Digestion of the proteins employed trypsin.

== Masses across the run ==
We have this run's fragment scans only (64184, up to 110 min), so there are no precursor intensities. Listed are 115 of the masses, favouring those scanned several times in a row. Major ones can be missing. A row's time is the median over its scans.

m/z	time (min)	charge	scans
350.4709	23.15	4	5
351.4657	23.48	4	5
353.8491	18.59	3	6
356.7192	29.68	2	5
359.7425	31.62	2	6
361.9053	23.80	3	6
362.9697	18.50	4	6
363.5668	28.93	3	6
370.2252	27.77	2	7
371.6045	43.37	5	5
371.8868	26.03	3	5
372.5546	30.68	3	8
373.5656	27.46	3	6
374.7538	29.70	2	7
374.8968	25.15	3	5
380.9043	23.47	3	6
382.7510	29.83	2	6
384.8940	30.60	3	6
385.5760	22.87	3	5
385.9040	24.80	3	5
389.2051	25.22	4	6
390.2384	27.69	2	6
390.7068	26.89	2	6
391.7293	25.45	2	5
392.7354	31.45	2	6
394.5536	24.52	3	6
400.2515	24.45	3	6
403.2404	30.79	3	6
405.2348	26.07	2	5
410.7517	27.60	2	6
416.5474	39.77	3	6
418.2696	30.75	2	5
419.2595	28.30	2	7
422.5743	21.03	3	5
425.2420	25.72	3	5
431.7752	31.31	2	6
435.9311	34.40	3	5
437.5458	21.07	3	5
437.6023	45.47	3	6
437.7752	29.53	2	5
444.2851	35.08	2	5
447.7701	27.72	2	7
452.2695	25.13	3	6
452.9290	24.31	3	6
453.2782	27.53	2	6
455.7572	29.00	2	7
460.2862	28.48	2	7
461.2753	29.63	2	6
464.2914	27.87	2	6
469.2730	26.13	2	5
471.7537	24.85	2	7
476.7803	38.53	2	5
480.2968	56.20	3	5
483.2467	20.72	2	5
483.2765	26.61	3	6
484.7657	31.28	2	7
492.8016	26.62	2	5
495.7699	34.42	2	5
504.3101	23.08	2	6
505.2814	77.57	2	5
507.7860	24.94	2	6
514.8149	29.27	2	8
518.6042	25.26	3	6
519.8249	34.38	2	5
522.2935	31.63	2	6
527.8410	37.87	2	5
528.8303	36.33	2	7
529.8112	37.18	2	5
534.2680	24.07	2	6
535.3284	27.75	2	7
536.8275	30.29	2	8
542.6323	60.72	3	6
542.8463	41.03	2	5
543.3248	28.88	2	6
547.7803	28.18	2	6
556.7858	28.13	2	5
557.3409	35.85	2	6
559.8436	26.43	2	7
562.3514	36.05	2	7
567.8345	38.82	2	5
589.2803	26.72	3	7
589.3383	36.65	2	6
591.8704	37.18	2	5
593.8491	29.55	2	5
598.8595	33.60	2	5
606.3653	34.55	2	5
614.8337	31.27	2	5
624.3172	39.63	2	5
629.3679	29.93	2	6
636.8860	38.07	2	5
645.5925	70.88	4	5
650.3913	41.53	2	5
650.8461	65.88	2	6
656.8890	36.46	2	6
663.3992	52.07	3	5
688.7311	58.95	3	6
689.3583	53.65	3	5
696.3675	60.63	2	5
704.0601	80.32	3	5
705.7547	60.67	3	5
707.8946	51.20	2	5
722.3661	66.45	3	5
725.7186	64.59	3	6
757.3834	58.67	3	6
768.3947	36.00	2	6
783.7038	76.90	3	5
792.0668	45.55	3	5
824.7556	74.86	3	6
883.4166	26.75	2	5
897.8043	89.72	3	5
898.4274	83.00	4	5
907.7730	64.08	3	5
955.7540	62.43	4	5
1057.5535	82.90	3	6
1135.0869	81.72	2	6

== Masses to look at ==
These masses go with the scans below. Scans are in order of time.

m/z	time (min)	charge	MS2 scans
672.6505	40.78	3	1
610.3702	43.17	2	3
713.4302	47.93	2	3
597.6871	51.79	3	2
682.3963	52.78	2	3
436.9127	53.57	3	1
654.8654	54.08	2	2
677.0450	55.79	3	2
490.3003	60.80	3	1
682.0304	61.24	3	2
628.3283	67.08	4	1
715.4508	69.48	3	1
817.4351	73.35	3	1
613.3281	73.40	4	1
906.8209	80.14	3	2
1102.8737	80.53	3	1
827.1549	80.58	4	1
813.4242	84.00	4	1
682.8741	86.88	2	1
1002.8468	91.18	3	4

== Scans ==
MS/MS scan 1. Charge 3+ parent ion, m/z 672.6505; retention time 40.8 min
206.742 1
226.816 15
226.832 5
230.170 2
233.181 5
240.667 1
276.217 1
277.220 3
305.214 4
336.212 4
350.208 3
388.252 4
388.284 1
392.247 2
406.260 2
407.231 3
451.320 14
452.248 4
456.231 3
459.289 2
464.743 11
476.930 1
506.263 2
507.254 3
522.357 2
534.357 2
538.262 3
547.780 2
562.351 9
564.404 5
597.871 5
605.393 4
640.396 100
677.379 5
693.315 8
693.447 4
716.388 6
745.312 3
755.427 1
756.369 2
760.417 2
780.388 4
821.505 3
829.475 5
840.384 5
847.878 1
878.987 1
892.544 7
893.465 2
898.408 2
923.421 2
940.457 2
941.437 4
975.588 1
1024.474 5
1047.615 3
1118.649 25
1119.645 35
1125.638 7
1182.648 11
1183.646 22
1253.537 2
Rank 1: [TMTpro]-LGSHNDM[Oxidation]TFGEGTSSR [probable, 90%]
Peaks accounted for:
206.742 1 ?
226.816 15 ?
226.832 5 ?
230.170 2 ?
233.181 5 ?
240.667 1 ?
276.217 1 ?
277.220 3 ?
305.214 4 cleaved tag
336.212 4 ?
350.208 3 b4^2
388.252 4 ?
388.284 1 ?
392.247 2 ?
406.260 2 ?
407.231 3 b5^2
451.320 14 ?
452.248 4 ?
456.231 3 b6-17^2
459.289 2 ?
464.743 11 b6^2
476.930 1 ?
506.263 2 ?
507.254 3 y5
522.357 2 ?
534.357 2 a3
538.262 3 b7^2
547.780 2 ?
562.351 9 b3
564.404 5 ?
597.871 5 ?
605.393 4 ?
640.396 100 ?
677.379 5 ?
693.315 8 y7
693.447 4 ?
716.388 6 ?
745.312 3 ?
755.427 1 ?
756.369 2 ?
760.417 2 ?
780.388 4 ?
821.505 3 ?
829.475 5 ?
840.384 5 y8
847.878 1 ?
878.987 1 ?
892.544 7 ?
893.465 2 ?
898.408 2 ?
923.421 2 y9-18
940.457 2 ?
941.437 4 y9
975.588 1 ?
1024.474 5 y10-64
1047.615 3 ?
1118.649 25 ?
1119.645 35 ?
1125.638 7 ?
1182.648 11 ?
1183.646 22 ?
1253.537 2 y12-64

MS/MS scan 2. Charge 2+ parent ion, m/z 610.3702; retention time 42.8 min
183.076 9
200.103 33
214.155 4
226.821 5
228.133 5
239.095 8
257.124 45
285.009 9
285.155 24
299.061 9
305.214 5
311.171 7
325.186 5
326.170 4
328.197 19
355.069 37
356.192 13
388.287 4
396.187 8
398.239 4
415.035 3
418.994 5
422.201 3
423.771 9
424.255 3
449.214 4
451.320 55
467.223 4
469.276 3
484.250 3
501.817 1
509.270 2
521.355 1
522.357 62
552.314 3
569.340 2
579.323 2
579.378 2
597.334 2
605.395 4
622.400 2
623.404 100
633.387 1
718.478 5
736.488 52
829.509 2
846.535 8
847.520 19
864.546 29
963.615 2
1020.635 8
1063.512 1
Rank 1: AQGVQLTAK[TMTpro] [confident, 99%]
Peaks accounted for:
183.076 9 b2-17
200.103 33 b2
214.155 4 ?
226.821 5 ?
228.133 5 internal VQ
239.095 8 ?
257.124 45 b3
285.009 9 ?
285.155 24 internal QGV
299.061 9 ?
305.214 5 cleaved tag
311.171 7 ?
325.186 5 ?
326.170 4 ?
328.197 19 a4
355.069 37 ?
356.192 13 b4
388.287 4 ?
396.187 8 ?
398.239 4 internal GVQL
415.035 3 ?
418.994 5 ?
422.201 3 ?
423.771 9 y5-18^2
424.255 3 ?
449.214 4 ?
451.320 55 y1
467.223 4 b5-17
469.276 3 ?
484.250 3 b5
501.817 1 y7-18^2
509.270 2 ?
521.355 1 ?
522.357 62 y2
552.314 3 ?
569.340 2 a6
579.323 2 b6-18
579.378 2 ?
597.334 2 b6
605.395 4 y3-18
622.400 2 ?
623.404 100 y3
633.387 1 ?
718.478 5 y4-18
736.488 52 y4
829.509 2 ?
846.535 8 y5-18
847.520 19 y5-17
864.546 29 y5
963.615 2 y6
1020.635 8 y7
1063.512 1 ?

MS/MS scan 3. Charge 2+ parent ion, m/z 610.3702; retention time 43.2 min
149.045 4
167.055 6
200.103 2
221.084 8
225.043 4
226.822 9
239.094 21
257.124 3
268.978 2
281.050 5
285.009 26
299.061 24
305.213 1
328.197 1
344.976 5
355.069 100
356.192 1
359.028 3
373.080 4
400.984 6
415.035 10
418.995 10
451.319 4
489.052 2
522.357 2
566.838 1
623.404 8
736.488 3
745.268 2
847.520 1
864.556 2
The same precursor as scan 2 and at about the same time. Shared peaks include scan 2's b2, b3, b4, y1, y2, y3 and y4.
Rank 1: AQGVQLTAK[TMTpro] [probable, 90%]
Peaks accounted for:
149.045 4 ?
167.055 6 ?
200.103 2 b2
221.084 8 ?
225.043 4 ?
226.822 9 ?
239.094 21 ?
257.124 3 b3
268.978 2 ?
281.050 5 ?
285.009 26 ?
299.061 24 ?
305.213 1 cleaved tag
328.197 1 a4
344.976 5 ?
355.069 100 ?
356.192 1 b4
359.028 3 ?
373.080 4 ?
400.984 6 ?
415.035 10 ?
418.995 10 ?
451.319 4 y1
489.052 2 ?
522.357 2 y2
566.838 1 ?
623.404 8 y3
736.488 3 y4
745.268 2 ?
847.520 1 y5-17
864.556 2 ?

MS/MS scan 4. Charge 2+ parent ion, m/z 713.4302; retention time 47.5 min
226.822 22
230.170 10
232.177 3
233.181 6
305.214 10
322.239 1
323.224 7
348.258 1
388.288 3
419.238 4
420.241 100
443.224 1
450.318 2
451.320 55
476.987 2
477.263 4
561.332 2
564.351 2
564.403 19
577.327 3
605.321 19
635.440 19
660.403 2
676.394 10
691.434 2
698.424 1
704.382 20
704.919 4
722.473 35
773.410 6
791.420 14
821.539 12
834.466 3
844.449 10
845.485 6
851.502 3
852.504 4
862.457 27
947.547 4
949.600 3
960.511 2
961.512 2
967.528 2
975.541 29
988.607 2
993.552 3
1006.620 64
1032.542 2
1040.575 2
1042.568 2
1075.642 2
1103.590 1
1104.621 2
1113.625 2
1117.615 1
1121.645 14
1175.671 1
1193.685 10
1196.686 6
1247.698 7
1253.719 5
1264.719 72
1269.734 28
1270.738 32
Rank 1: [TMTpro]-N[Deamidated]GQVSAIK[TMTpro] [confident, 99%]
Peaks accounted for:
226.822 22 ?
230.170 10 ?
232.177 3 ?
233.181 6 ?
305.214 10 cleaved tag
322.239 1 ?
323.224 7 ?
348.258 1 ?
388.288 3 ?
419.238 4 ?
420.241 100 b1
443.224 1 ?
450.318 2 ?
451.320 55 y1
476.987 2 ?
477.263 4 b2
561.332 2 ?
564.351 2 ?
564.403 19 y2
577.327 3 a3
605.321 19 b3
635.440 19 y3
660.403 2 ?
676.394 10 ?
691.434 2 ?
698.424 1 ?
704.382 20 ?
704.919 4 p-17^2
722.473 35 y4
773.410 6 b5-18
791.420 14 b5
821.539 12 y5
834.466 3 a6
844.449 10 b6-18
845.485 6 ?
851.502 3 ?
852.504 4 ?
862.457 27 b6
947.547 4 a7
949.600 3 y6
960.511 2 ?
961.512 2 ?
967.528 2 ?
975.541 29 b7
988.607 2 y7-18
993.552 3 ?
1006.620 64 y7
1032.542 2 ?
1040.575 2 ?
1042.568 2 ?
1075.642 2 ?
1103.590 1 ?
1104.621 2 ?
1113.625 2 ?
1117.615 1 ?
1121.645 14 ?
1175.671 1 ?
1193.685 10 ?
1196.686 6 ?
1247.698 7 ?
1253.719 5 ?
1264.719 72 ?
1269.734 28 ?
1270.738 32 ?

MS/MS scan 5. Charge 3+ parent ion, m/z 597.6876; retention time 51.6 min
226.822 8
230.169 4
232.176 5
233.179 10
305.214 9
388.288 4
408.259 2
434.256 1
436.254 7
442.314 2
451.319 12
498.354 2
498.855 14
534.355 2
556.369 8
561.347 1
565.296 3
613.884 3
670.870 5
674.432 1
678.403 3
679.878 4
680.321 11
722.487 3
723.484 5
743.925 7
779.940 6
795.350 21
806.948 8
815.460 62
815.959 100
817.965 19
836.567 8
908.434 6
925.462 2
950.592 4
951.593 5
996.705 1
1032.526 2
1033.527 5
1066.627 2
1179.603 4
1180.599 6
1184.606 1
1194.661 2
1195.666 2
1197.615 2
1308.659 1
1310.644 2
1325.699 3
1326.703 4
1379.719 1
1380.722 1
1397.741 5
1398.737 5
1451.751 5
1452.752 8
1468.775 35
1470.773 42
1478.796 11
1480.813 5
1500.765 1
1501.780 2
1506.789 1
Rank 1: [TMTpro]-MEDDIK[TMTpro]K[TMTpro] [confident, 99%]
Peaks accounted for:
226.822 8 ?
230.169 4 ?
232.176 5 ?
233.179 10 ?
305.214 9 cleaved tag
388.288 4 ?
408.259 2 a1
434.256 1 ?
436.254 7 b1
442.314 2 y2^2
451.319 12 y1
498.354 2 ?
498.855 14 y3^2
534.355 2 ?
556.369 8 y4^2
561.347 1 ?
565.296 3 b2
613.884 3 y5^2
670.870 5 b6^2
674.432 1 ?
678.403 3 y6^2
679.878 4 ?
680.321 11 b3
722.487 3 ?
723.484 5 ?
743.925 7 ?
779.940 6 ?
795.350 21 b4
806.948 8 ?
815.460 62 ?
815.959 100 ?
817.965 19 ?
836.567 8 ?
908.434 6 b5
925.462 2 ?
950.592 4 ?
951.593 5 ?
996.705 1 y3
1032.526 2 ?
1033.527 5 ?
1066.627 2 ?
1179.603 4 ?
1180.599 6 ?
1184.606 1 ?
1194.661 2 ?
1195.666 2 ?
1197.615 2 ?
1308.659 1 ?
1310.644 2 ?
1325.699 3 ?
1326.703 4 ?
1379.719 1 ?
1380.722 1 ?
1397.741 5 ?
1398.737 5 ?
1451.751 5 ?
1452.752 8 ?
1468.775 35 ?
1470.773 42 ?
1478.796 11 ?
1480.813 5 ?
1500.765 1 ?
1501.780 2 ?
1506.789 1 ?

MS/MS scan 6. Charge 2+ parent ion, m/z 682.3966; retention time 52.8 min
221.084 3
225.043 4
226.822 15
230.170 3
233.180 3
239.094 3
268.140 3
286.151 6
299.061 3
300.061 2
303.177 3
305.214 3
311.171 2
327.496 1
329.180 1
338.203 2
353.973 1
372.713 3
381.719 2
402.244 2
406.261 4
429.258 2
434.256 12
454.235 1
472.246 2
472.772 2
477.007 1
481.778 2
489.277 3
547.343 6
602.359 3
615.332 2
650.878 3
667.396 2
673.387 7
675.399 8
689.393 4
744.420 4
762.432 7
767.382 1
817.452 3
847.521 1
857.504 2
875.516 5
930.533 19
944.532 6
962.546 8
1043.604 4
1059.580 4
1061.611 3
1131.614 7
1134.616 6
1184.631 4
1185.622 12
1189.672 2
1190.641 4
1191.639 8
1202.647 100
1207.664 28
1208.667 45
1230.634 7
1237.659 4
Rank 1: [TMTpro]-ELQSLSVQR [confident, 99%]
Peaks accounted for:
221.084 3 ?
225.043 4 ?
226.822 15 ?
230.170 3 ?
233.180 3 ?
239.094 3 ?
268.140 3 ?
286.151 6 y2-17
299.061 3 ?
300.061 2 ?
303.177 3 y2
305.214 3 cleaved tag
311.171 2 internal LQS-18
327.496 1 ?
329.180 1 internal LQS
338.203 2 ?
353.973 1 ?
372.713 3 ?
381.719 2 ?
402.244 2 y3
406.261 4 a1
429.258 2 ?
434.256 12 b1
454.235 1 ?
472.246 2 y4-17
472.772 2 ?
477.007 1 ?
481.778 2 ?
489.277 3 y4
547.343 6 b2
602.359 3 y5
615.332 2 ?
650.878 3 ?
667.396 2 ?
673.387 7 p-18^2
675.399 8 b3
689.393 4 y6
744.420 4 b4-18
762.432 7 b4
767.382 1 ?
817.452 3 y7
847.521 1 a5
857.504 2 b5-18
875.516 5 b5
930.533 19 y8
944.532 6 b6-18
962.546 8 b6
1043.604 4 b7-18
1059.580 4 ?
1061.611 3 b7
1131.614 7 ?
1134.616 6 ?
1184.631 4 ?
1185.622 12 ?
1189.672 2 b8
1190.641 4 ?
1191.639 8 ?
1202.647 100 ?
1207.664 28 ?
1208.667 45 ?
1230.634 7 ?
1237.659 4 ?

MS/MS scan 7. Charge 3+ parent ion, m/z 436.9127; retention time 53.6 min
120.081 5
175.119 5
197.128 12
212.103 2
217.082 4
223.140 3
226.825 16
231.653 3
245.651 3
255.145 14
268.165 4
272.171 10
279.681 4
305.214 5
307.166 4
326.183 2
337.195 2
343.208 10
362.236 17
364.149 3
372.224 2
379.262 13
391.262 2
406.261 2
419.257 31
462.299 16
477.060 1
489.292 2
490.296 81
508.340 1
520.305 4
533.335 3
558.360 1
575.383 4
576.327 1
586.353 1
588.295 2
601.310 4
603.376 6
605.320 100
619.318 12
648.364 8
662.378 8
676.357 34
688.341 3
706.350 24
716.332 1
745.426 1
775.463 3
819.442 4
Rank 1: [TMTpro]-GQISEFAPR [confident, 99%]
Peaks accounted for:
120.081 5 Imm-F
175.119 5 y1
197.128 12 ?
212.103 2 ?
217.082 4 internal SE
223.140 3 ?
226.825 16 ?
231.653 3 ?
245.651 3 ?
255.145 14 y2-17
268.165 4 ?
272.171 10 y2
279.681 4 ?
305.214 5 cleaved tag
307.166 4 ?
326.183 2 y3-17
337.195 2 ?
343.208 10 y3
362.236 17 b1
364.149 3 internal SEF
372.224 2 ?
379.262 13 ?
391.262 2 ?
406.261 2 ?
419.257 31 ?
462.299 16 a2
477.060 1 ?
489.292 2 ?
490.296 81 b2
508.340 1 ?
520.305 4 ?
533.335 3 ?
558.360 1 ?
575.383 4 a3
576.327 1 ?
586.353 1 b3-17
588.295 2 ?
601.310 4 y5-18
603.376 6 b3
605.320 100 ?
619.318 12 y5
648.364 8 ?
662.378 8 ?
676.357 34 ?
688.341 3 y6-18
706.350 24 y6
716.332 1 ?
745.426 1 ?
775.463 3 ?
819.442 4 ?

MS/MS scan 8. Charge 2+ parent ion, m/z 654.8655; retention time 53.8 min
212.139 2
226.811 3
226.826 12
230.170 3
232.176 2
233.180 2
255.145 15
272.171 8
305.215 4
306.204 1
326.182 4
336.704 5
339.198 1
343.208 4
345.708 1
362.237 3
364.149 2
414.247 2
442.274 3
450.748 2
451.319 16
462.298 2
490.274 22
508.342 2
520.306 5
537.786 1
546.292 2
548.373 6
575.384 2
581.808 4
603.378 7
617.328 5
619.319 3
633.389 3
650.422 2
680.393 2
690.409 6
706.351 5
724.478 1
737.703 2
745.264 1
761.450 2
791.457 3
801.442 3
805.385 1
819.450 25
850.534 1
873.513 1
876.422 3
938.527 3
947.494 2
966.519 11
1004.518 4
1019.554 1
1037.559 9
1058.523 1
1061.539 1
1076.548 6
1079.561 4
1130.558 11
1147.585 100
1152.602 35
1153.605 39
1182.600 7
Same neutral mass as scan 7, at another charge and at about the same time. Shared peaks include that scan's b1, b3, y2, y3, y5 and y6.
Rank 1: [TMTpro]-GQISEFAPR [confident, 99%]
Peaks accounted for:
212.139 2 ?
226.811 3 ?
226.826 12 ?
230.170 3 ?
232.176 2 ?
233.180 2 ?
255.145 15 y2-17
272.171 8 y2
305.215 4 cleaved tag
306.204 1 ?
326.182 4 y3-17
336.704 5 ?
339.198 1 ?
343.208 4 y3
345.708 1 ?
362.237 3 b1
364.149 2 internal SEF
414.247 2 ?
442.274 3 ?
450.748 2 ?
451.319 16 ?
462.298 2 a2
490.274 22 y4
508.342 2 ?
520.306 5 ?
537.786 1 ?
546.292 2 ?
548.373 6 ?
575.384 2 a3
581.808 4 ?
603.378 7 b3
617.328 5 ?
619.319 3 y5
633.389 3 ?
650.422 2 ?
680.393 2 ?
690.409 6 b4
706.351 5 y6
724.478 1 ?
737.703 2 ?
745.264 1 ?
761.450 2 ?
791.457 3 a5
801.442 3 b5-18
805.385 1 ?
819.450 25 b5
850.534 1 ?
873.513 1 ?
876.422 3 ?
938.527 3 a6
947.494 2 y8
966.519 11 b6
1004.518 4 ?
1019.554 1 b7-18
1037.559 9 b7
1058.523 1 ?
1061.539 1 ?
1076.548 6 ?
1079.561 4 ?
1130.558 11 ?
1147.585 100 ?
1152.602 35 ?
1153.605 39 ?
1182.600 7 ?

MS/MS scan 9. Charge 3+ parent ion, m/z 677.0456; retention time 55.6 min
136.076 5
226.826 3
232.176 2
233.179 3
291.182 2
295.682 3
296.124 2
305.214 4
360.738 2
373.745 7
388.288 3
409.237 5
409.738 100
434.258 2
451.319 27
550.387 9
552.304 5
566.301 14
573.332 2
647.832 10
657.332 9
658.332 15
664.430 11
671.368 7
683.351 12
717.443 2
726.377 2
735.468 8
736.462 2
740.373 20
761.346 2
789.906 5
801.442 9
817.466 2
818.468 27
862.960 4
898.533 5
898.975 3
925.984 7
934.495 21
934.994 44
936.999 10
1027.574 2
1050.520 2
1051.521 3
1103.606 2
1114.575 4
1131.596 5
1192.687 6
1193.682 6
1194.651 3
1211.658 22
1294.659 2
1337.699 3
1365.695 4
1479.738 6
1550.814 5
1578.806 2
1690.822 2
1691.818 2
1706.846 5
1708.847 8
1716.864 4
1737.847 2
Rank 1: [TMTpro]-ERLDPSEYANVK[TMTpro] [confident, 99%]
Peaks accounted for:
136.076 5 Imm-Y
226.826 3 ?
232.176 2 ?
233.179 3 ?
291.182 2 ?
295.682 3 b2^2
296.124 2 ?
305.214 4 cleaved tag
360.738 2 ?
373.745 7 ?
388.288 3 ?
409.237 5 ?
409.738 100 b4^2
434.258 2 b1
451.319 27 y1
550.387 9 y2
552.304 5 ?
566.301 14 b7^2
573.332 2 b2-17
647.832 10 b8^2
657.332 9 ?
658.332 15 ?
664.430 11 y3
671.368 7 p-17^3
683.351 12 b9^2
717.443 2 ?
726.377 2 ?
735.468 8 y4
736.462 2 ?
740.373 20 b10^2
761.346 2 ?
789.906 5 b11^2
801.442 9 b4-17
817.466 2 ?
818.468 27 b4
862.960 4 ?
898.533 5 y5
898.975 3 ?
925.984 7 ?
934.495 21 ?
934.994 44 ?
936.999 10 ?
1027.574 2 y6
1050.520 2 ?
1051.521 3 ?
1103.606 2 a7
1114.575 4 b7-17
1131.596 5 b7
1192.687 6 ?
1193.682 6 ?
1194.651 3 ?
1211.658 22 y8
1294.659 2 b8
1337.699 3 a9
1365.695 4 b9
1479.738 6 b10
1550.814 5 a11
1578.806 2 b11
1690.822 2 ?
1691.818 2 ?
1706.846 5 ?
1708.847 8 ?
1716.864 4 ?
1737.847 2 ?

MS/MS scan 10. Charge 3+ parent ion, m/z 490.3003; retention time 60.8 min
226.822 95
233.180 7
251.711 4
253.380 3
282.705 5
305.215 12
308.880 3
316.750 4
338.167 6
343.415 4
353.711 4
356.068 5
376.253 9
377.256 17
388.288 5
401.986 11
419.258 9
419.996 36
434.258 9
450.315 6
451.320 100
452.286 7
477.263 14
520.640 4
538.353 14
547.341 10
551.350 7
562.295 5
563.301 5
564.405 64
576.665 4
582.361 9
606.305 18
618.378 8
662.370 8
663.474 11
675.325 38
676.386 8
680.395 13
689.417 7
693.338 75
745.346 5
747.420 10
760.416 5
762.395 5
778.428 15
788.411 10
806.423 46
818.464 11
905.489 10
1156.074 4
Rank 1: [TMTpro]-GDESLVIK[TMTpro] [confident, 98%]
Peaks accounted for:
226.822 95 ?
233.180 7 ?
251.711 4 ?
253.380 3 ?
282.705 5 y2^2
305.215 12 cleaved tag
308.880 3 ?
316.750 4 ?
338.167 6 ?
343.415 4 ?
353.711 4 ?
356.068 5 ?
376.253 9 ?
377.256 17 ?
388.288 5 ?
401.986 11 ?
419.258 9 ?
419.996 36 ?
434.258 9 ?
450.315 6 ?
451.320 100 y1
452.286 7 ?
477.263 14 b2
520.640 4 ?
538.353 14 ?
547.341 10 ?
551.350 7 ?
562.295 5 ?
563.301 5 ?
564.405 64 y2
576.665 4 ?
582.361 9 ?
606.305 18 b3
618.378 8 ?
662.370 8 ?
663.474 11 y3
675.325 38 b4-18
676.386 8 ?
680.395 13 ?
689.417 7 ?
693.338 75 b4
745.346 5 ?
747.420 10 ?
760.416 5 ?
762.395 5 ?
778.428 15 a5
788.411 10 b5-18
806.423 46 b5
818.464 11 ?
905.489 10 b6
1156.074 4 ?

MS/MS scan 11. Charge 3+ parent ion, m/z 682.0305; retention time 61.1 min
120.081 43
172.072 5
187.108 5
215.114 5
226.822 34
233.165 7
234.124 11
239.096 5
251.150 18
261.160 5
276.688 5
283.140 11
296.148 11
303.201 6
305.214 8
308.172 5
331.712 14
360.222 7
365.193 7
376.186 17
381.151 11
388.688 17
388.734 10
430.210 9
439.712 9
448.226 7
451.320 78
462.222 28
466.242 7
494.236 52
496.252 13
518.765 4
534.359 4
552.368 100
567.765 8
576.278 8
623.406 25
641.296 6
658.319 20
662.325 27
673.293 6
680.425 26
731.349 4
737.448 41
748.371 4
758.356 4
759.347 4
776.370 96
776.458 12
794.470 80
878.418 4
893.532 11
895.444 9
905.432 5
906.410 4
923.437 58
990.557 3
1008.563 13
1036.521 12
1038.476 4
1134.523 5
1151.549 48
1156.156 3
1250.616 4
Rank 1: LHGGEPANFLDVGGGATK[TMTpro] [confident, 99%]
Peaks accounted for:
120.081 43 Imm-F
172.072 5 internal GGG
187.108 5 ?
215.114 5 ?
226.822 34 ?
233.165 7 internal FL-28
234.124 11 ?
239.096 5 ?
251.150 18 b2
261.160 5 internal FL
276.688 5 y2^2
283.140 11 internal PAN
296.148 11 b6^2
303.201 6 y3-18^2
305.214 8 cleaved tag
308.172 5 b3
331.712 14 y4-18^2
360.222 7 y5-18^2
365.193 7 b4
376.186 17 internal FLD
381.151 11 internal HGGE
388.688 17 b8^2
388.734 10 y6-18^2
430.210 9 internal PANF
439.712 9 ?
448.226 7 ?
451.320 78 y1
462.222 28 b9^2
466.242 7 a5
494.236 52 b5
496.252 13 ?
518.765 4 b10^2
534.359 4 y2-18
552.368 100 y2
567.765 8 b11-17^2
576.278 8 b11^2
623.406 25 y3
641.296 6 ?
658.319 20 internal PANFLD
662.325 27 b7
673.293 6 ?
680.425 26 y4
731.349 4 ?
737.448 41 y5
748.371 4 a8
758.356 4 b8-18
759.347 4 b8-17
776.370 96 b8
776.458 12 y6-18
794.470 80 y6
878.418 4 ?
893.532 11 y7
895.444 9 a9
905.432 5 b9-18
906.410 4 b9-17
923.437 58 b9
990.557 3 y8-18
1008.563 13 y8
1036.521 12 b10
1038.476 4 ?
1134.523 5 b11-17
1151.549 48 b11
1156.156 3 ?
1250.616 4 b12

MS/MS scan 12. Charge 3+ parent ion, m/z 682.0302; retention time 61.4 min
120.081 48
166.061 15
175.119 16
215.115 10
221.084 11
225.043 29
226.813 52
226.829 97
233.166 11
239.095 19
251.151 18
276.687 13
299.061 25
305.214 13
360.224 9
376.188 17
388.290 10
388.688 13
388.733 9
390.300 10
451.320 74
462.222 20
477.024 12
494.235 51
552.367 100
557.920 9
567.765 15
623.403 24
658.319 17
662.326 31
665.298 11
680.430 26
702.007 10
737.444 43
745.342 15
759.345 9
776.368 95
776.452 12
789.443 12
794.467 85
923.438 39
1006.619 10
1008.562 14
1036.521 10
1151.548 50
The same precursor as scan 11 and at about the same time. The peaks in common include scan 11's y1, y2, y2^2, y3, y4, y5, y6 and y8.
Rank 1: LHGGEPANFLDVGGGATK[TMTpro] [confident, 99%]
Peaks accounted for:
120.081 48 Imm-F
166.061 15 ?
175.119 16 ?
215.115 10 ?
221.084 11 ?
225.043 29 ?
226.813 52 ?
226.829 97 ?
233.166 11 ?
239.095 19 ?
251.151 18 b2
276.687 13 y2^2
299.061 25 ?
305.214 13 cleaved tag
360.224 9 y5-18^2
376.188 17 internal FLD
388.290 10 ?
388.688 13 b8^2
388.733 9 y6-18^2
390.300 10 ?
451.320 74 y1
462.222 20 b9^2
477.024 12 ?
494.235 51 b5
552.367 100 y2
557.920 9 ?
567.765 15 b11-17^2
623.403 24 y3
658.319 17 internal PANFLD
662.326 31 b7
665.298 11 ?
680.430 26 y4
702.007 10 ?
737.444 43 y5
745.342 15 ?
759.345 9 b8-17
776.368 95 b8
776.452 12 y6-18
789.443 12 ?
794.467 85 y6
923.438 39 b9
1006.619 10 ?
1008.562 14 y8
1036.521 10 b10
1151.548 50 b11

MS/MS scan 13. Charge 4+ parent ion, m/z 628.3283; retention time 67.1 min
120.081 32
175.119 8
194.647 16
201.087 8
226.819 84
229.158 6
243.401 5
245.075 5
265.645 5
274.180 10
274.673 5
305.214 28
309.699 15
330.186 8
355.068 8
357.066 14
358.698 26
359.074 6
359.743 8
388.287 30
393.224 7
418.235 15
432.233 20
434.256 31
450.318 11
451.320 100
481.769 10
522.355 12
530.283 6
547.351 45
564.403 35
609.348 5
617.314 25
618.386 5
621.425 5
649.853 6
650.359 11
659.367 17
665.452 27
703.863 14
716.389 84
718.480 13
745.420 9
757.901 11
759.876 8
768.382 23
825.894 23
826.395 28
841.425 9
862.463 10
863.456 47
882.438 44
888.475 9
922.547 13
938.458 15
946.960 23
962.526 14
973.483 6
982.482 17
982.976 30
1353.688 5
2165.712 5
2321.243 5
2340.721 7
Rank 1: NK[TMTpro]AELDEYREELVSHFAR [confident, 99%]
Peaks accounted for:
120.081 32 Imm-F
175.119 8 y1
194.647 16 ?
201.087 8 ?
226.819 84 ?
229.158 6 ?
243.401 5 ?
245.075 5 ?
265.645 5 y4^2
274.180 10 b2^2
274.673 5 ?
305.214 28 cleaved tag
309.699 15 b3^2
330.186 8 ?
355.068 8 ?
357.066 14 ?
358.698 26 y6^2
359.074 6 ?
359.743 8 ?
388.287 30 ?
393.224 7 y3
418.235 15 ?
432.233 20 ?
434.256 31 ?
450.318 11 ?
451.320 100 ?
481.769 10 ?
522.355 12 ?
530.283 6 y4
547.351 45 b2
564.403 35 ?
609.348 5 ?
617.314 25 y5
618.386 5 b3
621.425 5 ?
649.853 6 ?
650.359 11 ?
659.367 17 ?
665.452 27 ?
703.863 14 y11^2
716.389 84 y6
718.480 13 ?
745.420 9 ?
757.901 11 ?
759.876 8 y12-17^2
768.382 23 y12^2
825.894 23 y13^2
826.395 28 y13^2 M+1
841.425 9 b11^2
862.463 10 ?
863.456 47 ?
882.438 44 y14^2
888.475 9 ?
922.547 13 ?
938.458 15 ?
946.960 23 y15^2
962.526 14 ?
973.483 6 y16-18^2
982.482 17 y16^2
982.976 30 y16^2 M+1
1353.688 5 ?
2165.712 5 ?
2321.243 5 ?
2340.721 7 ?

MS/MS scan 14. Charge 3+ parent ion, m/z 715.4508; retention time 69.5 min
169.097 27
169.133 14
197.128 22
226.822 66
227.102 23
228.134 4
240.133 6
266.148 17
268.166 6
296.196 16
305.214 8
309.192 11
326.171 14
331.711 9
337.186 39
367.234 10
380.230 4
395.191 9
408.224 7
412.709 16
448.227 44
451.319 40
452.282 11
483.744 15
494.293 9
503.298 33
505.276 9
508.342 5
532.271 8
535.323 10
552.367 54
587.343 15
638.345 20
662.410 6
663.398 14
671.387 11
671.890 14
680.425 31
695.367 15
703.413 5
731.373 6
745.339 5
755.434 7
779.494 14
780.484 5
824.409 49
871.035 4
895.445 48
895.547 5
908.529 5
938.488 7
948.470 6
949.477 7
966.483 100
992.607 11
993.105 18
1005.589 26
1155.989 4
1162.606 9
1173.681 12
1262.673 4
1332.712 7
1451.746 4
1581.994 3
Rank 1: none found

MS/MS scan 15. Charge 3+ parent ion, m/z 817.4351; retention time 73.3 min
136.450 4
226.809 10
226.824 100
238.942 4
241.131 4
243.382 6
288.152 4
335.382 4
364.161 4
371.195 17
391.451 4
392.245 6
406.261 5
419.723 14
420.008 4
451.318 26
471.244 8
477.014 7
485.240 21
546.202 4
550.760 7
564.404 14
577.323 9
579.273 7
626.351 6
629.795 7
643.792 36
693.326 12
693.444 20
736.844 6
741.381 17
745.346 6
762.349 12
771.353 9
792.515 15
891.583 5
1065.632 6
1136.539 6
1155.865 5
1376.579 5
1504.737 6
Rank 1: [TMTpro]-SPHDPMMGEVSSVVEIK[TMTpro] [confident, 99%]
Peaks accounted for:
136.450 4 ?
226.809 10 ?
226.824 100 ?
238.942 4 ?
241.131 4 ?
243.382 6 ?
288.152 4 ?
335.382 4 ?
364.161 4 ?
371.195 17 b4^2
391.451 4 ?
392.245 6 b1
406.261 5 ?
419.723 14 b5^2
420.008 4 ?
451.318 26 y1
471.244 8 ?
477.014 7 ?
485.240 21 b6^2
546.202 4 internal PMMGE
550.760 7 b7^2
564.404 14 y2
577.323 9 ?
579.273 7 b8^2
626.351 6 b3
629.795 7 ?
643.792 36 b9^2
693.326 12 b10^2
693.444 20 y3
736.844 6 b11^2
741.381 17 b4
745.346 6 ?
762.349 12 ?
771.353 9 b12-18^2
792.515 15 y4
891.583 5 y5
1065.632 6 ?
1136.539 6 ?
1155.865 5 ?
1376.579 5 ?
1504.737 6 ?

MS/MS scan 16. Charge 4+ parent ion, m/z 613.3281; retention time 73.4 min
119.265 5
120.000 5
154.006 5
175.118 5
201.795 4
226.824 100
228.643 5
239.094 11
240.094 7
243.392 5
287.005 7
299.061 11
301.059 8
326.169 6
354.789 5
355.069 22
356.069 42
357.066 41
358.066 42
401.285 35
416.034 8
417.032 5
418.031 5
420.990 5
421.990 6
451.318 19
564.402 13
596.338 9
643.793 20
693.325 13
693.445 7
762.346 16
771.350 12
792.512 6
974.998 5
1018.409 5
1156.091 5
Same neutral mass as scan 15, in a different charge state and at about the same time. The peaks in common include that scan's b9^2, b10^2, y1, y2, y3 and y4.
Rank 1: [TMTpro]-SPHDPMMGEVSSVVEIK[TMTpro] [probable, 90%]
Peaks accounted for:
119.265 5 ?
120.000 5 ?
154.006 5 ?
175.118 5 ?
201.795 4 ?
226.824 100 ?
228.643 5 ?
239.094 11 ?
240.094 7 ?
243.392 5 ?
287.005 7 ?
299.061 11 ?
301.059 8 ?
326.169 6 ?
354.789 5 ?
355.069 22 ?
356.069 42 ?
357.066 41 ?
358.066 42 ?
401.285 35 ?
416.034 8 ?
417.032 5 ?
418.031 5 ?
420.990 5 ?
421.990 6 ?
451.318 19 y1
564.402 13 y2
596.338 9 ?
643.793 20 b9^2
693.325 13 b10^2
693.445 7 y3
762.346 16 ?
771.350 12 b12-18^2
792.512 6 y4
974.998 5 ?
1018.409 5 ?
1156.091 5 ?

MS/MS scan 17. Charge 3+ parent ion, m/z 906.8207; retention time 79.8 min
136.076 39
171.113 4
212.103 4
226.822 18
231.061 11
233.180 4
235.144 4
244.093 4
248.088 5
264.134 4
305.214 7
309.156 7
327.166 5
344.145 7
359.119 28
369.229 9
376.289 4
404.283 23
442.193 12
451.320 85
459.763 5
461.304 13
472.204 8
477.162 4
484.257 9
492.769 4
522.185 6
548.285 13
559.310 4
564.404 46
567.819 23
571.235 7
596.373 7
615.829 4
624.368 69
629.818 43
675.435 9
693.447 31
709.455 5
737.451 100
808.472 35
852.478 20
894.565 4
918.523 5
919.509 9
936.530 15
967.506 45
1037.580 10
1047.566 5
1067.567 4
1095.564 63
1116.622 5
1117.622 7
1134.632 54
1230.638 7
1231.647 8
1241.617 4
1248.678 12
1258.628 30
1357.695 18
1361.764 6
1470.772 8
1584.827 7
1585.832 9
Rank 1: [TMTpro]-VGYIN[Deamidated]DQYVLNPTQDELK[TMTpro] [confident, 99%]
Peaks accounted for:
136.076 39 Imm-Y
171.113 4 ?
212.103 4 internal NP
226.822 18 ?
231.061 11 internal N[Deamidated]D
233.180 4 ?
235.144 4 ?
244.093 4 internal DQ
248.088 5 ?
264.134 4 ?
305.214 7 cleaved tag
309.156 7 internal PTQ-18
327.166 5 internal PTQ
344.145 7 internal IN[Deamidated]D
359.119 28 internal N[Deamidated]DQ
369.229 9 ?
376.289 4 a1
404.283 23 b1
442.193 12 internal PTQD
451.320 85 y1
459.763 5 y5-18^2
461.304 13 b2
472.204 8 internal IN[Deamidated]DQ
477.162 4 ?
484.257 9 ?
492.769 4 ?
522.185 6 internal N[Deamidated]DQY
548.285 13 ?
559.310 4 y7-17^2
564.404 46 y2
567.819 23 y7^2
571.235 7 internal PTQDE
596.373 7 a3
615.829 4 ?
624.368 69 b3
629.818 43 ?
675.435 9 y3-18
693.447 31 y3
709.455 5 a4
737.451 100 b4
808.472 35 y4
852.478 20 b5
894.565 4 ?
918.523 5 y5-18
919.509 9 y5-17
936.530 15 y5
967.506 45 b6
1037.580 10 y6
1047.566 5 ?
1067.567 4 a7
1095.564 63 b7
1116.622 5 y7-18
1117.622 7 ?
1134.632 54 y7
1230.638 7 a8
1231.647 8 y8-17
1241.617 4 ?
1248.678 12 y8
1258.628 30 b8
1357.695 18 b9
1361.764 6 y9
1470.772 8 b10
1584.827 7 b11
1585.832 9 b11 M+1

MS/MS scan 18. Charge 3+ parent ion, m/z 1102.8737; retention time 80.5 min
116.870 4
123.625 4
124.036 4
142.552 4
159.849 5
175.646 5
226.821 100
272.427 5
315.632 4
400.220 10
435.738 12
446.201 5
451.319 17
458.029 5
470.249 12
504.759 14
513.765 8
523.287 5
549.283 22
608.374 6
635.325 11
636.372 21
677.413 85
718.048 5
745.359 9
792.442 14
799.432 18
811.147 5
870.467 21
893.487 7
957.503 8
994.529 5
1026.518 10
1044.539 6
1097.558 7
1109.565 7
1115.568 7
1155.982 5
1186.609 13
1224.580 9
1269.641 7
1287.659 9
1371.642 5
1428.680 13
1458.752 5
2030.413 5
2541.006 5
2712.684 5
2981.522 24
Rank 1: [TMTpro]-SMIYASSAATYGAGELGFDDTTDPEK[TMTpro] with an M+1 precursor [confident, 99%]
Peaks accounted for:
116.870 4 ?
123.625 4 ?
124.036 4 ?
142.552 4 ?
159.849 5 ?
175.646 5 ?
226.821 100 ?
272.427 5 ?
315.632 4 ?
400.220 10 ?
435.738 12 ?
446.201 5 ?
451.319 17 y1
458.029 5 ?
470.249 12 ?
504.759 14 ?
513.765 8 ?
523.287 5 b2
549.283 22 ?
608.374 6 a3
635.325 11 ?
636.372 21 b3
677.413 85 y3
718.048 5 ?
745.359 9 ?
792.442 14 y4
799.432 18 b4
811.147 5 ?
870.467 21 b5
893.487 7 y5
957.503 8 b6
994.529 5 y6
1026.518 10 b7-18
1044.539 6 b7
1097.558 7 b8-18
1109.565 7 y7
1115.568 7 b8
1155.982 5 ?
1186.609 13 b9
1224.580 9 y8
1269.641 7 b10-18
1287.659 9 b10
1371.642 5 y9
1428.680 13 y10
1458.752 5 ?
2030.413 5 ?
2541.006 5 ?
2712.684 5 ?
2981.522 24 ?

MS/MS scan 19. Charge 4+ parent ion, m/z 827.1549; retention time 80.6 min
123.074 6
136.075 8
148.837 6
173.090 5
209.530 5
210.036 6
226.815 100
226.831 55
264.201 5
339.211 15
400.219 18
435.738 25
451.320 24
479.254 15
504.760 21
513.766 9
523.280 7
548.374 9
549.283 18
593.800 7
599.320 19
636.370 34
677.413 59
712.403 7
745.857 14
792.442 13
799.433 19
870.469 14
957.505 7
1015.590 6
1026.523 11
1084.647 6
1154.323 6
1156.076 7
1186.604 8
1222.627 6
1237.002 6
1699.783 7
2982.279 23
Rank 1: [TMTpro]-SMIYASSAATYGAGELGFDDTTDPEK[TMTpro] [probable, 90%]
Peaks accounted for:
123.074 6 ?
136.075 8 Imm-Y
148.837 6 ?
173.090 5 ?
209.530 5 ?
210.036 6 ?
226.815 100 ?
226.831 55 ?
264.201 5 ?
339.211 15 y3^2
400.219 18 ?
435.738 25 ?
451.320 24 y1
479.254 15 ?
504.760 21 ?
513.766 9 ?
523.280 7 ?
548.374 9 ?
549.283 18 ?
593.800 7 ?
599.320 19 ?
636.370 34 b3
677.413 59 y3
712.403 7 ?
745.857 14 ?
792.442 13 y4
799.433 19 b4
870.469 14 b5
957.505 7 b6
1015.590 6 ?
1026.523 11 b7-18
1084.647 6 ?
1154.323 6 ?
1156.076 7 ?
1186.604 8 b9
1222.627 6 ?
1237.002 6 ?
1699.783 7 ?
2982.279 23 ?

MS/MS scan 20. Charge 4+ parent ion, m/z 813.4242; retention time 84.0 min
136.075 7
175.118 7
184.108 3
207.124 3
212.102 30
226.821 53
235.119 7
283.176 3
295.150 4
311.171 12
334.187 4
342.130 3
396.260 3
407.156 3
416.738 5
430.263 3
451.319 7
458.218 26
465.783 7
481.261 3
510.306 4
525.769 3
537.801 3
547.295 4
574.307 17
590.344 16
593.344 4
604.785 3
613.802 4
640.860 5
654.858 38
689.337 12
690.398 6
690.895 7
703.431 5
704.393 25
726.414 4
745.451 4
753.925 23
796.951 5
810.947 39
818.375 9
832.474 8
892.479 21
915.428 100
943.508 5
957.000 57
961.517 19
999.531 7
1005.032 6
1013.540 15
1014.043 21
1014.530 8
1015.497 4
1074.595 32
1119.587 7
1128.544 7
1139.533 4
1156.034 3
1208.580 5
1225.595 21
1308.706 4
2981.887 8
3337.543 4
Rank 1: [TMTpro]-GLDIEELPHVVNYELPNVPEDYVHR [confident, 99%]
Peaks accounted for:
136.075 7 Imm-Y
175.118 7 y1
184.108 3 internal PN-28
207.124 3 internal PH-28
212.102 30 internal PN
226.821 53 ?
235.119 7 internal PH
283.176 3 ?
295.150 4 y2-17
311.171 12 internal PNV
334.187 4 internal PHV
342.130 3 internal PED
396.260 3 ?
407.156 3 internal NYE
416.738 5 ?
430.263 3 ?
451.319 7 ?
458.218 26 y7^2
465.783 7 ?
481.261 3 ?
510.306 4 ?
525.769 3 ?
537.801 3 ?
547.295 4 internal PHVVN
574.307 17 y4
590.344 16 b3
593.344 4 ?
604.785 3 y10-17^2
613.802 4 ?
640.860 5 ?
654.858 38 b9^2
689.337 12 y5
690.398 6 ?
690.895 7 ?
703.431 5 b4
704.393 25 b10^2
726.414 4 ?
745.451 4 ?
753.925 23 b11^2
796.951 5 ?
810.947 39 b12^2
818.375 9 y6
832.474 8 b5
892.479 21 b13^2
915.428 100 y7
943.508 5 b6-18
957.000 57 b14^2
961.517 19 b6
999.531 7 ?
1005.032 6 b15-17^2
1013.540 15 b15^2
1014.043 21 b15^2 M+1
1014.530 8 ?
1015.497 4 ?
1074.595 32 b7
1119.587 7 ?
1128.544 7 y9
1139.533 4 ?
1156.034 3 ?
1208.580 5 ?
1225.595 21 y10
1308.706 4 b9
2981.887 8 ?
3337.543 4 ?

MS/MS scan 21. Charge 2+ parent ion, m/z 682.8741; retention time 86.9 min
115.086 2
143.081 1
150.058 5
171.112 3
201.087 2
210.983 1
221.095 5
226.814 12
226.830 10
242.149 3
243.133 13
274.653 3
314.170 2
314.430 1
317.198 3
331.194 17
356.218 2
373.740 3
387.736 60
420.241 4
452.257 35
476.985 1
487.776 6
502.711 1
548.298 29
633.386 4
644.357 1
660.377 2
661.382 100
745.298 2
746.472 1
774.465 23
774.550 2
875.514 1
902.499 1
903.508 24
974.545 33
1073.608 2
Rank 1: [TMTpro]-DQIIEAVAAM [confident, 99%]
Peaks accounted for:
115.086 2 internal AA-28
143.081 1 internal AA
150.058 5 y1
171.112 3 internal AV
201.087 2 internal EA
210.983 1 ?
221.095 5 y2
226.814 12 ?
226.830 10 ?
242.149 3 internal QI
243.133 13 internal IE
274.653 3 ?
314.170 2 internal IEA
314.430 1 ?
317.198 3 ?
331.194 17 ?
356.218 2 internal IIE
373.740 3 ?
387.736 60 ?
420.241 4 b1
452.257 35 ?
476.985 1 ?
487.776 6 ?
502.711 1 ?
548.298 29 b2
633.386 4 a3
644.357 1 b3-17
660.377 2 ?
661.382 100 b3
745.298 2 ?
746.472 1 a4
774.465 23 b4
774.550 2 ?
875.514 1 a5
902.499 1 ?
903.508 24 b5
974.545 33 b6
1073.608 2 b7

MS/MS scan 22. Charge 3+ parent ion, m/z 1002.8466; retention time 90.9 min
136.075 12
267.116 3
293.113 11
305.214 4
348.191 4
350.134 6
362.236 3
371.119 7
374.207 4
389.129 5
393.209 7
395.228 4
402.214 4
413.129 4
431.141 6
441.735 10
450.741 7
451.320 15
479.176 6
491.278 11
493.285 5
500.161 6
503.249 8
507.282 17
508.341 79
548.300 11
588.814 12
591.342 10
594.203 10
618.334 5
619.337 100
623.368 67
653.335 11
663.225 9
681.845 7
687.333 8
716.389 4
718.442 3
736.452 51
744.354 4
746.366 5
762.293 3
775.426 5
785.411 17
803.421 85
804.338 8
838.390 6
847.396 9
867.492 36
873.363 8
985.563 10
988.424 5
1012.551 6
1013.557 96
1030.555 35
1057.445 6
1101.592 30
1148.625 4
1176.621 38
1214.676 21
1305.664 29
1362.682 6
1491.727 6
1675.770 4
Rank 1: [TMTpro]-GEGAPSPIYEGEDSVIAYMLDGK[TMTpro] [confident, 99%]
Peaks accounted for:
136.075 12 Imm-Y
267.116 3 ?
293.113 11 internal YE
305.214 4 cleaved tag
348.191 4 internal IAY
350.134 6 internal YEG
362.236 3 b1
371.119 7 ?
374.207 4 internal PIY
389.129 5 internal GEDS
393.209 7 ?
395.228 4 internal PSPI
402.214 4 ?
413.129 4 ?
431.141 6 internal EGED
441.735 10 ?
450.741 7 ?
451.320 15 y1
479.176 6 internal YEGE
491.278 11 b2
493.285 5 ?
500.161 6 ?
503.249 8 internal PIYE
507.282 17 ?
508.341 79 y2
548.300 11 b3
588.814 12 ?
591.342 10 a4
594.203 10 ?
618.334 5 ?
619.337 100 b4
623.368 67 y3
653.335 11 ?
663.225 9 ?
681.845 7 ?
687.333 8 internal PSPIYE
716.389 4 b5
718.442 3 y4-18
736.452 51 y4
744.354 4 ?
746.366 5 ?
762.293 3 ?
775.426 5 a6
785.411 17 b6-18
803.421 85 b6
804.338 8 ?
838.390 6 ?
847.396 9 ?
867.492 36 y5
873.363 8 ?
985.563 10 a8
988.424 5 ?
1012.551 6 y6-18
1013.557 96 b8
1030.555 35 y6
1057.445 6 ?
1101.592 30 y7
1148.625 4 a9
1176.621 38 b9
1214.676 21 y8
1305.664 29 b10
1362.682 6 b11
1491.727 6 b12
1675.770 4 b14-18

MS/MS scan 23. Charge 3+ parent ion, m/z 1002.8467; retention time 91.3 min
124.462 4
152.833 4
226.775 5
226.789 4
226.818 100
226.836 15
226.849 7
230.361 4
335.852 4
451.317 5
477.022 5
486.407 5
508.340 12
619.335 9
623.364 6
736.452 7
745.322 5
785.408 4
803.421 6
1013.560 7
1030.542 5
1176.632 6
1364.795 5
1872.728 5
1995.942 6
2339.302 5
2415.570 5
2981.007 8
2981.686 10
Same precursor as scan 22 and at about the same time. The peaks in common include that scan's b6, b8, b9, y1, y2, y3, y4 and y6.
Rank 1: [TMTpro]-GEGAPSPIYEGEDSVIAYMLDGK[TMTpro] [probable, 90%]
Peaks accounted for:
124.462 4 ?
152.833 4 ?
226.775 5 ?
226.789 4 ?
226.818 100 ?
226.836 15 ?
226.849 7 ?
230.361 4 ?
335.852 4 ?
451.317 5 y1
477.022 5 ?
486.407 5 ?
508.340 12 y2
619.335 9 b4
623.364 6 y3
736.452 7 y4
745.322 5 ?
785.408 4 b6-18
803.421 6 b6
1013.560 7 b8
1030.542 5 y6
1176.632 6 b9
1364.795 5 ?
1872.728 5 ?
1995.942 6 ?
2339.302 5 ?
2415.570 5 ?
2981.007 8 ?
2981.686 10 ?

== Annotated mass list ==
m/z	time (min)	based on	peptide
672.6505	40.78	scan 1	[TMTpro]-LGSHNDM[Oxidation]TFGEGTSSR
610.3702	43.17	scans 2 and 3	AQGVQLTAK[TMTpro]
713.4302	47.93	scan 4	[TMTpro]-N[Deamidated]GQVSAIK[TMTpro]
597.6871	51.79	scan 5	[TMTpro]-MEDDIK[TMTpro]K[TMTpro]
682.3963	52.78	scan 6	[TMTpro]-ELQSLSVQR
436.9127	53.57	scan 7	[TMTpro]-GQISEFAPR
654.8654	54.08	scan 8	[TMTpro]-GQISEFAPR
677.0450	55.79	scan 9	[TMTpro]-ERLDPSEYANVK[TMTpro]
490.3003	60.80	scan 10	[TMTpro]-GDESLVIK[TMTpro]
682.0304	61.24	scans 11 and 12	LHGGEPANFLDVGGGATK[TMTpro]
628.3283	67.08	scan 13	NK[TMTpro]AELDEYREELVSHFAR
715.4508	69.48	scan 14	unknown
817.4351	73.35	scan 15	[TMTpro]-SPHDPMMGEVSSVVEIK[TMTpro]
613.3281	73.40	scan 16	[TMTpro]-SPHDPMMGEVSSVVEIK[TMTpro]
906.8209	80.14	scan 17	[TMTpro]-VGYIN[Deamidated]DQYVLNPTQDELK[TMTpro]
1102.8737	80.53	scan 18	[TMTpro]-SMIYASSAATYGAGELGFDDTTDPEK[TMTpro] with an M+1 precursor
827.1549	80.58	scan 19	[TMTpro]-SMIYASSAATYGAGELGFDDTTDPEK[TMTpro]
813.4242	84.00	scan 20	[TMTpro]-GLDIEELPHVVNYELPNVPEDYVHR
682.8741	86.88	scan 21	[TMTpro]-DQIIEAVAAM
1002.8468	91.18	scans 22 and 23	[TMTpro]-GEGAPSPIYEGEDSVIAYMLDGK[TMTpro]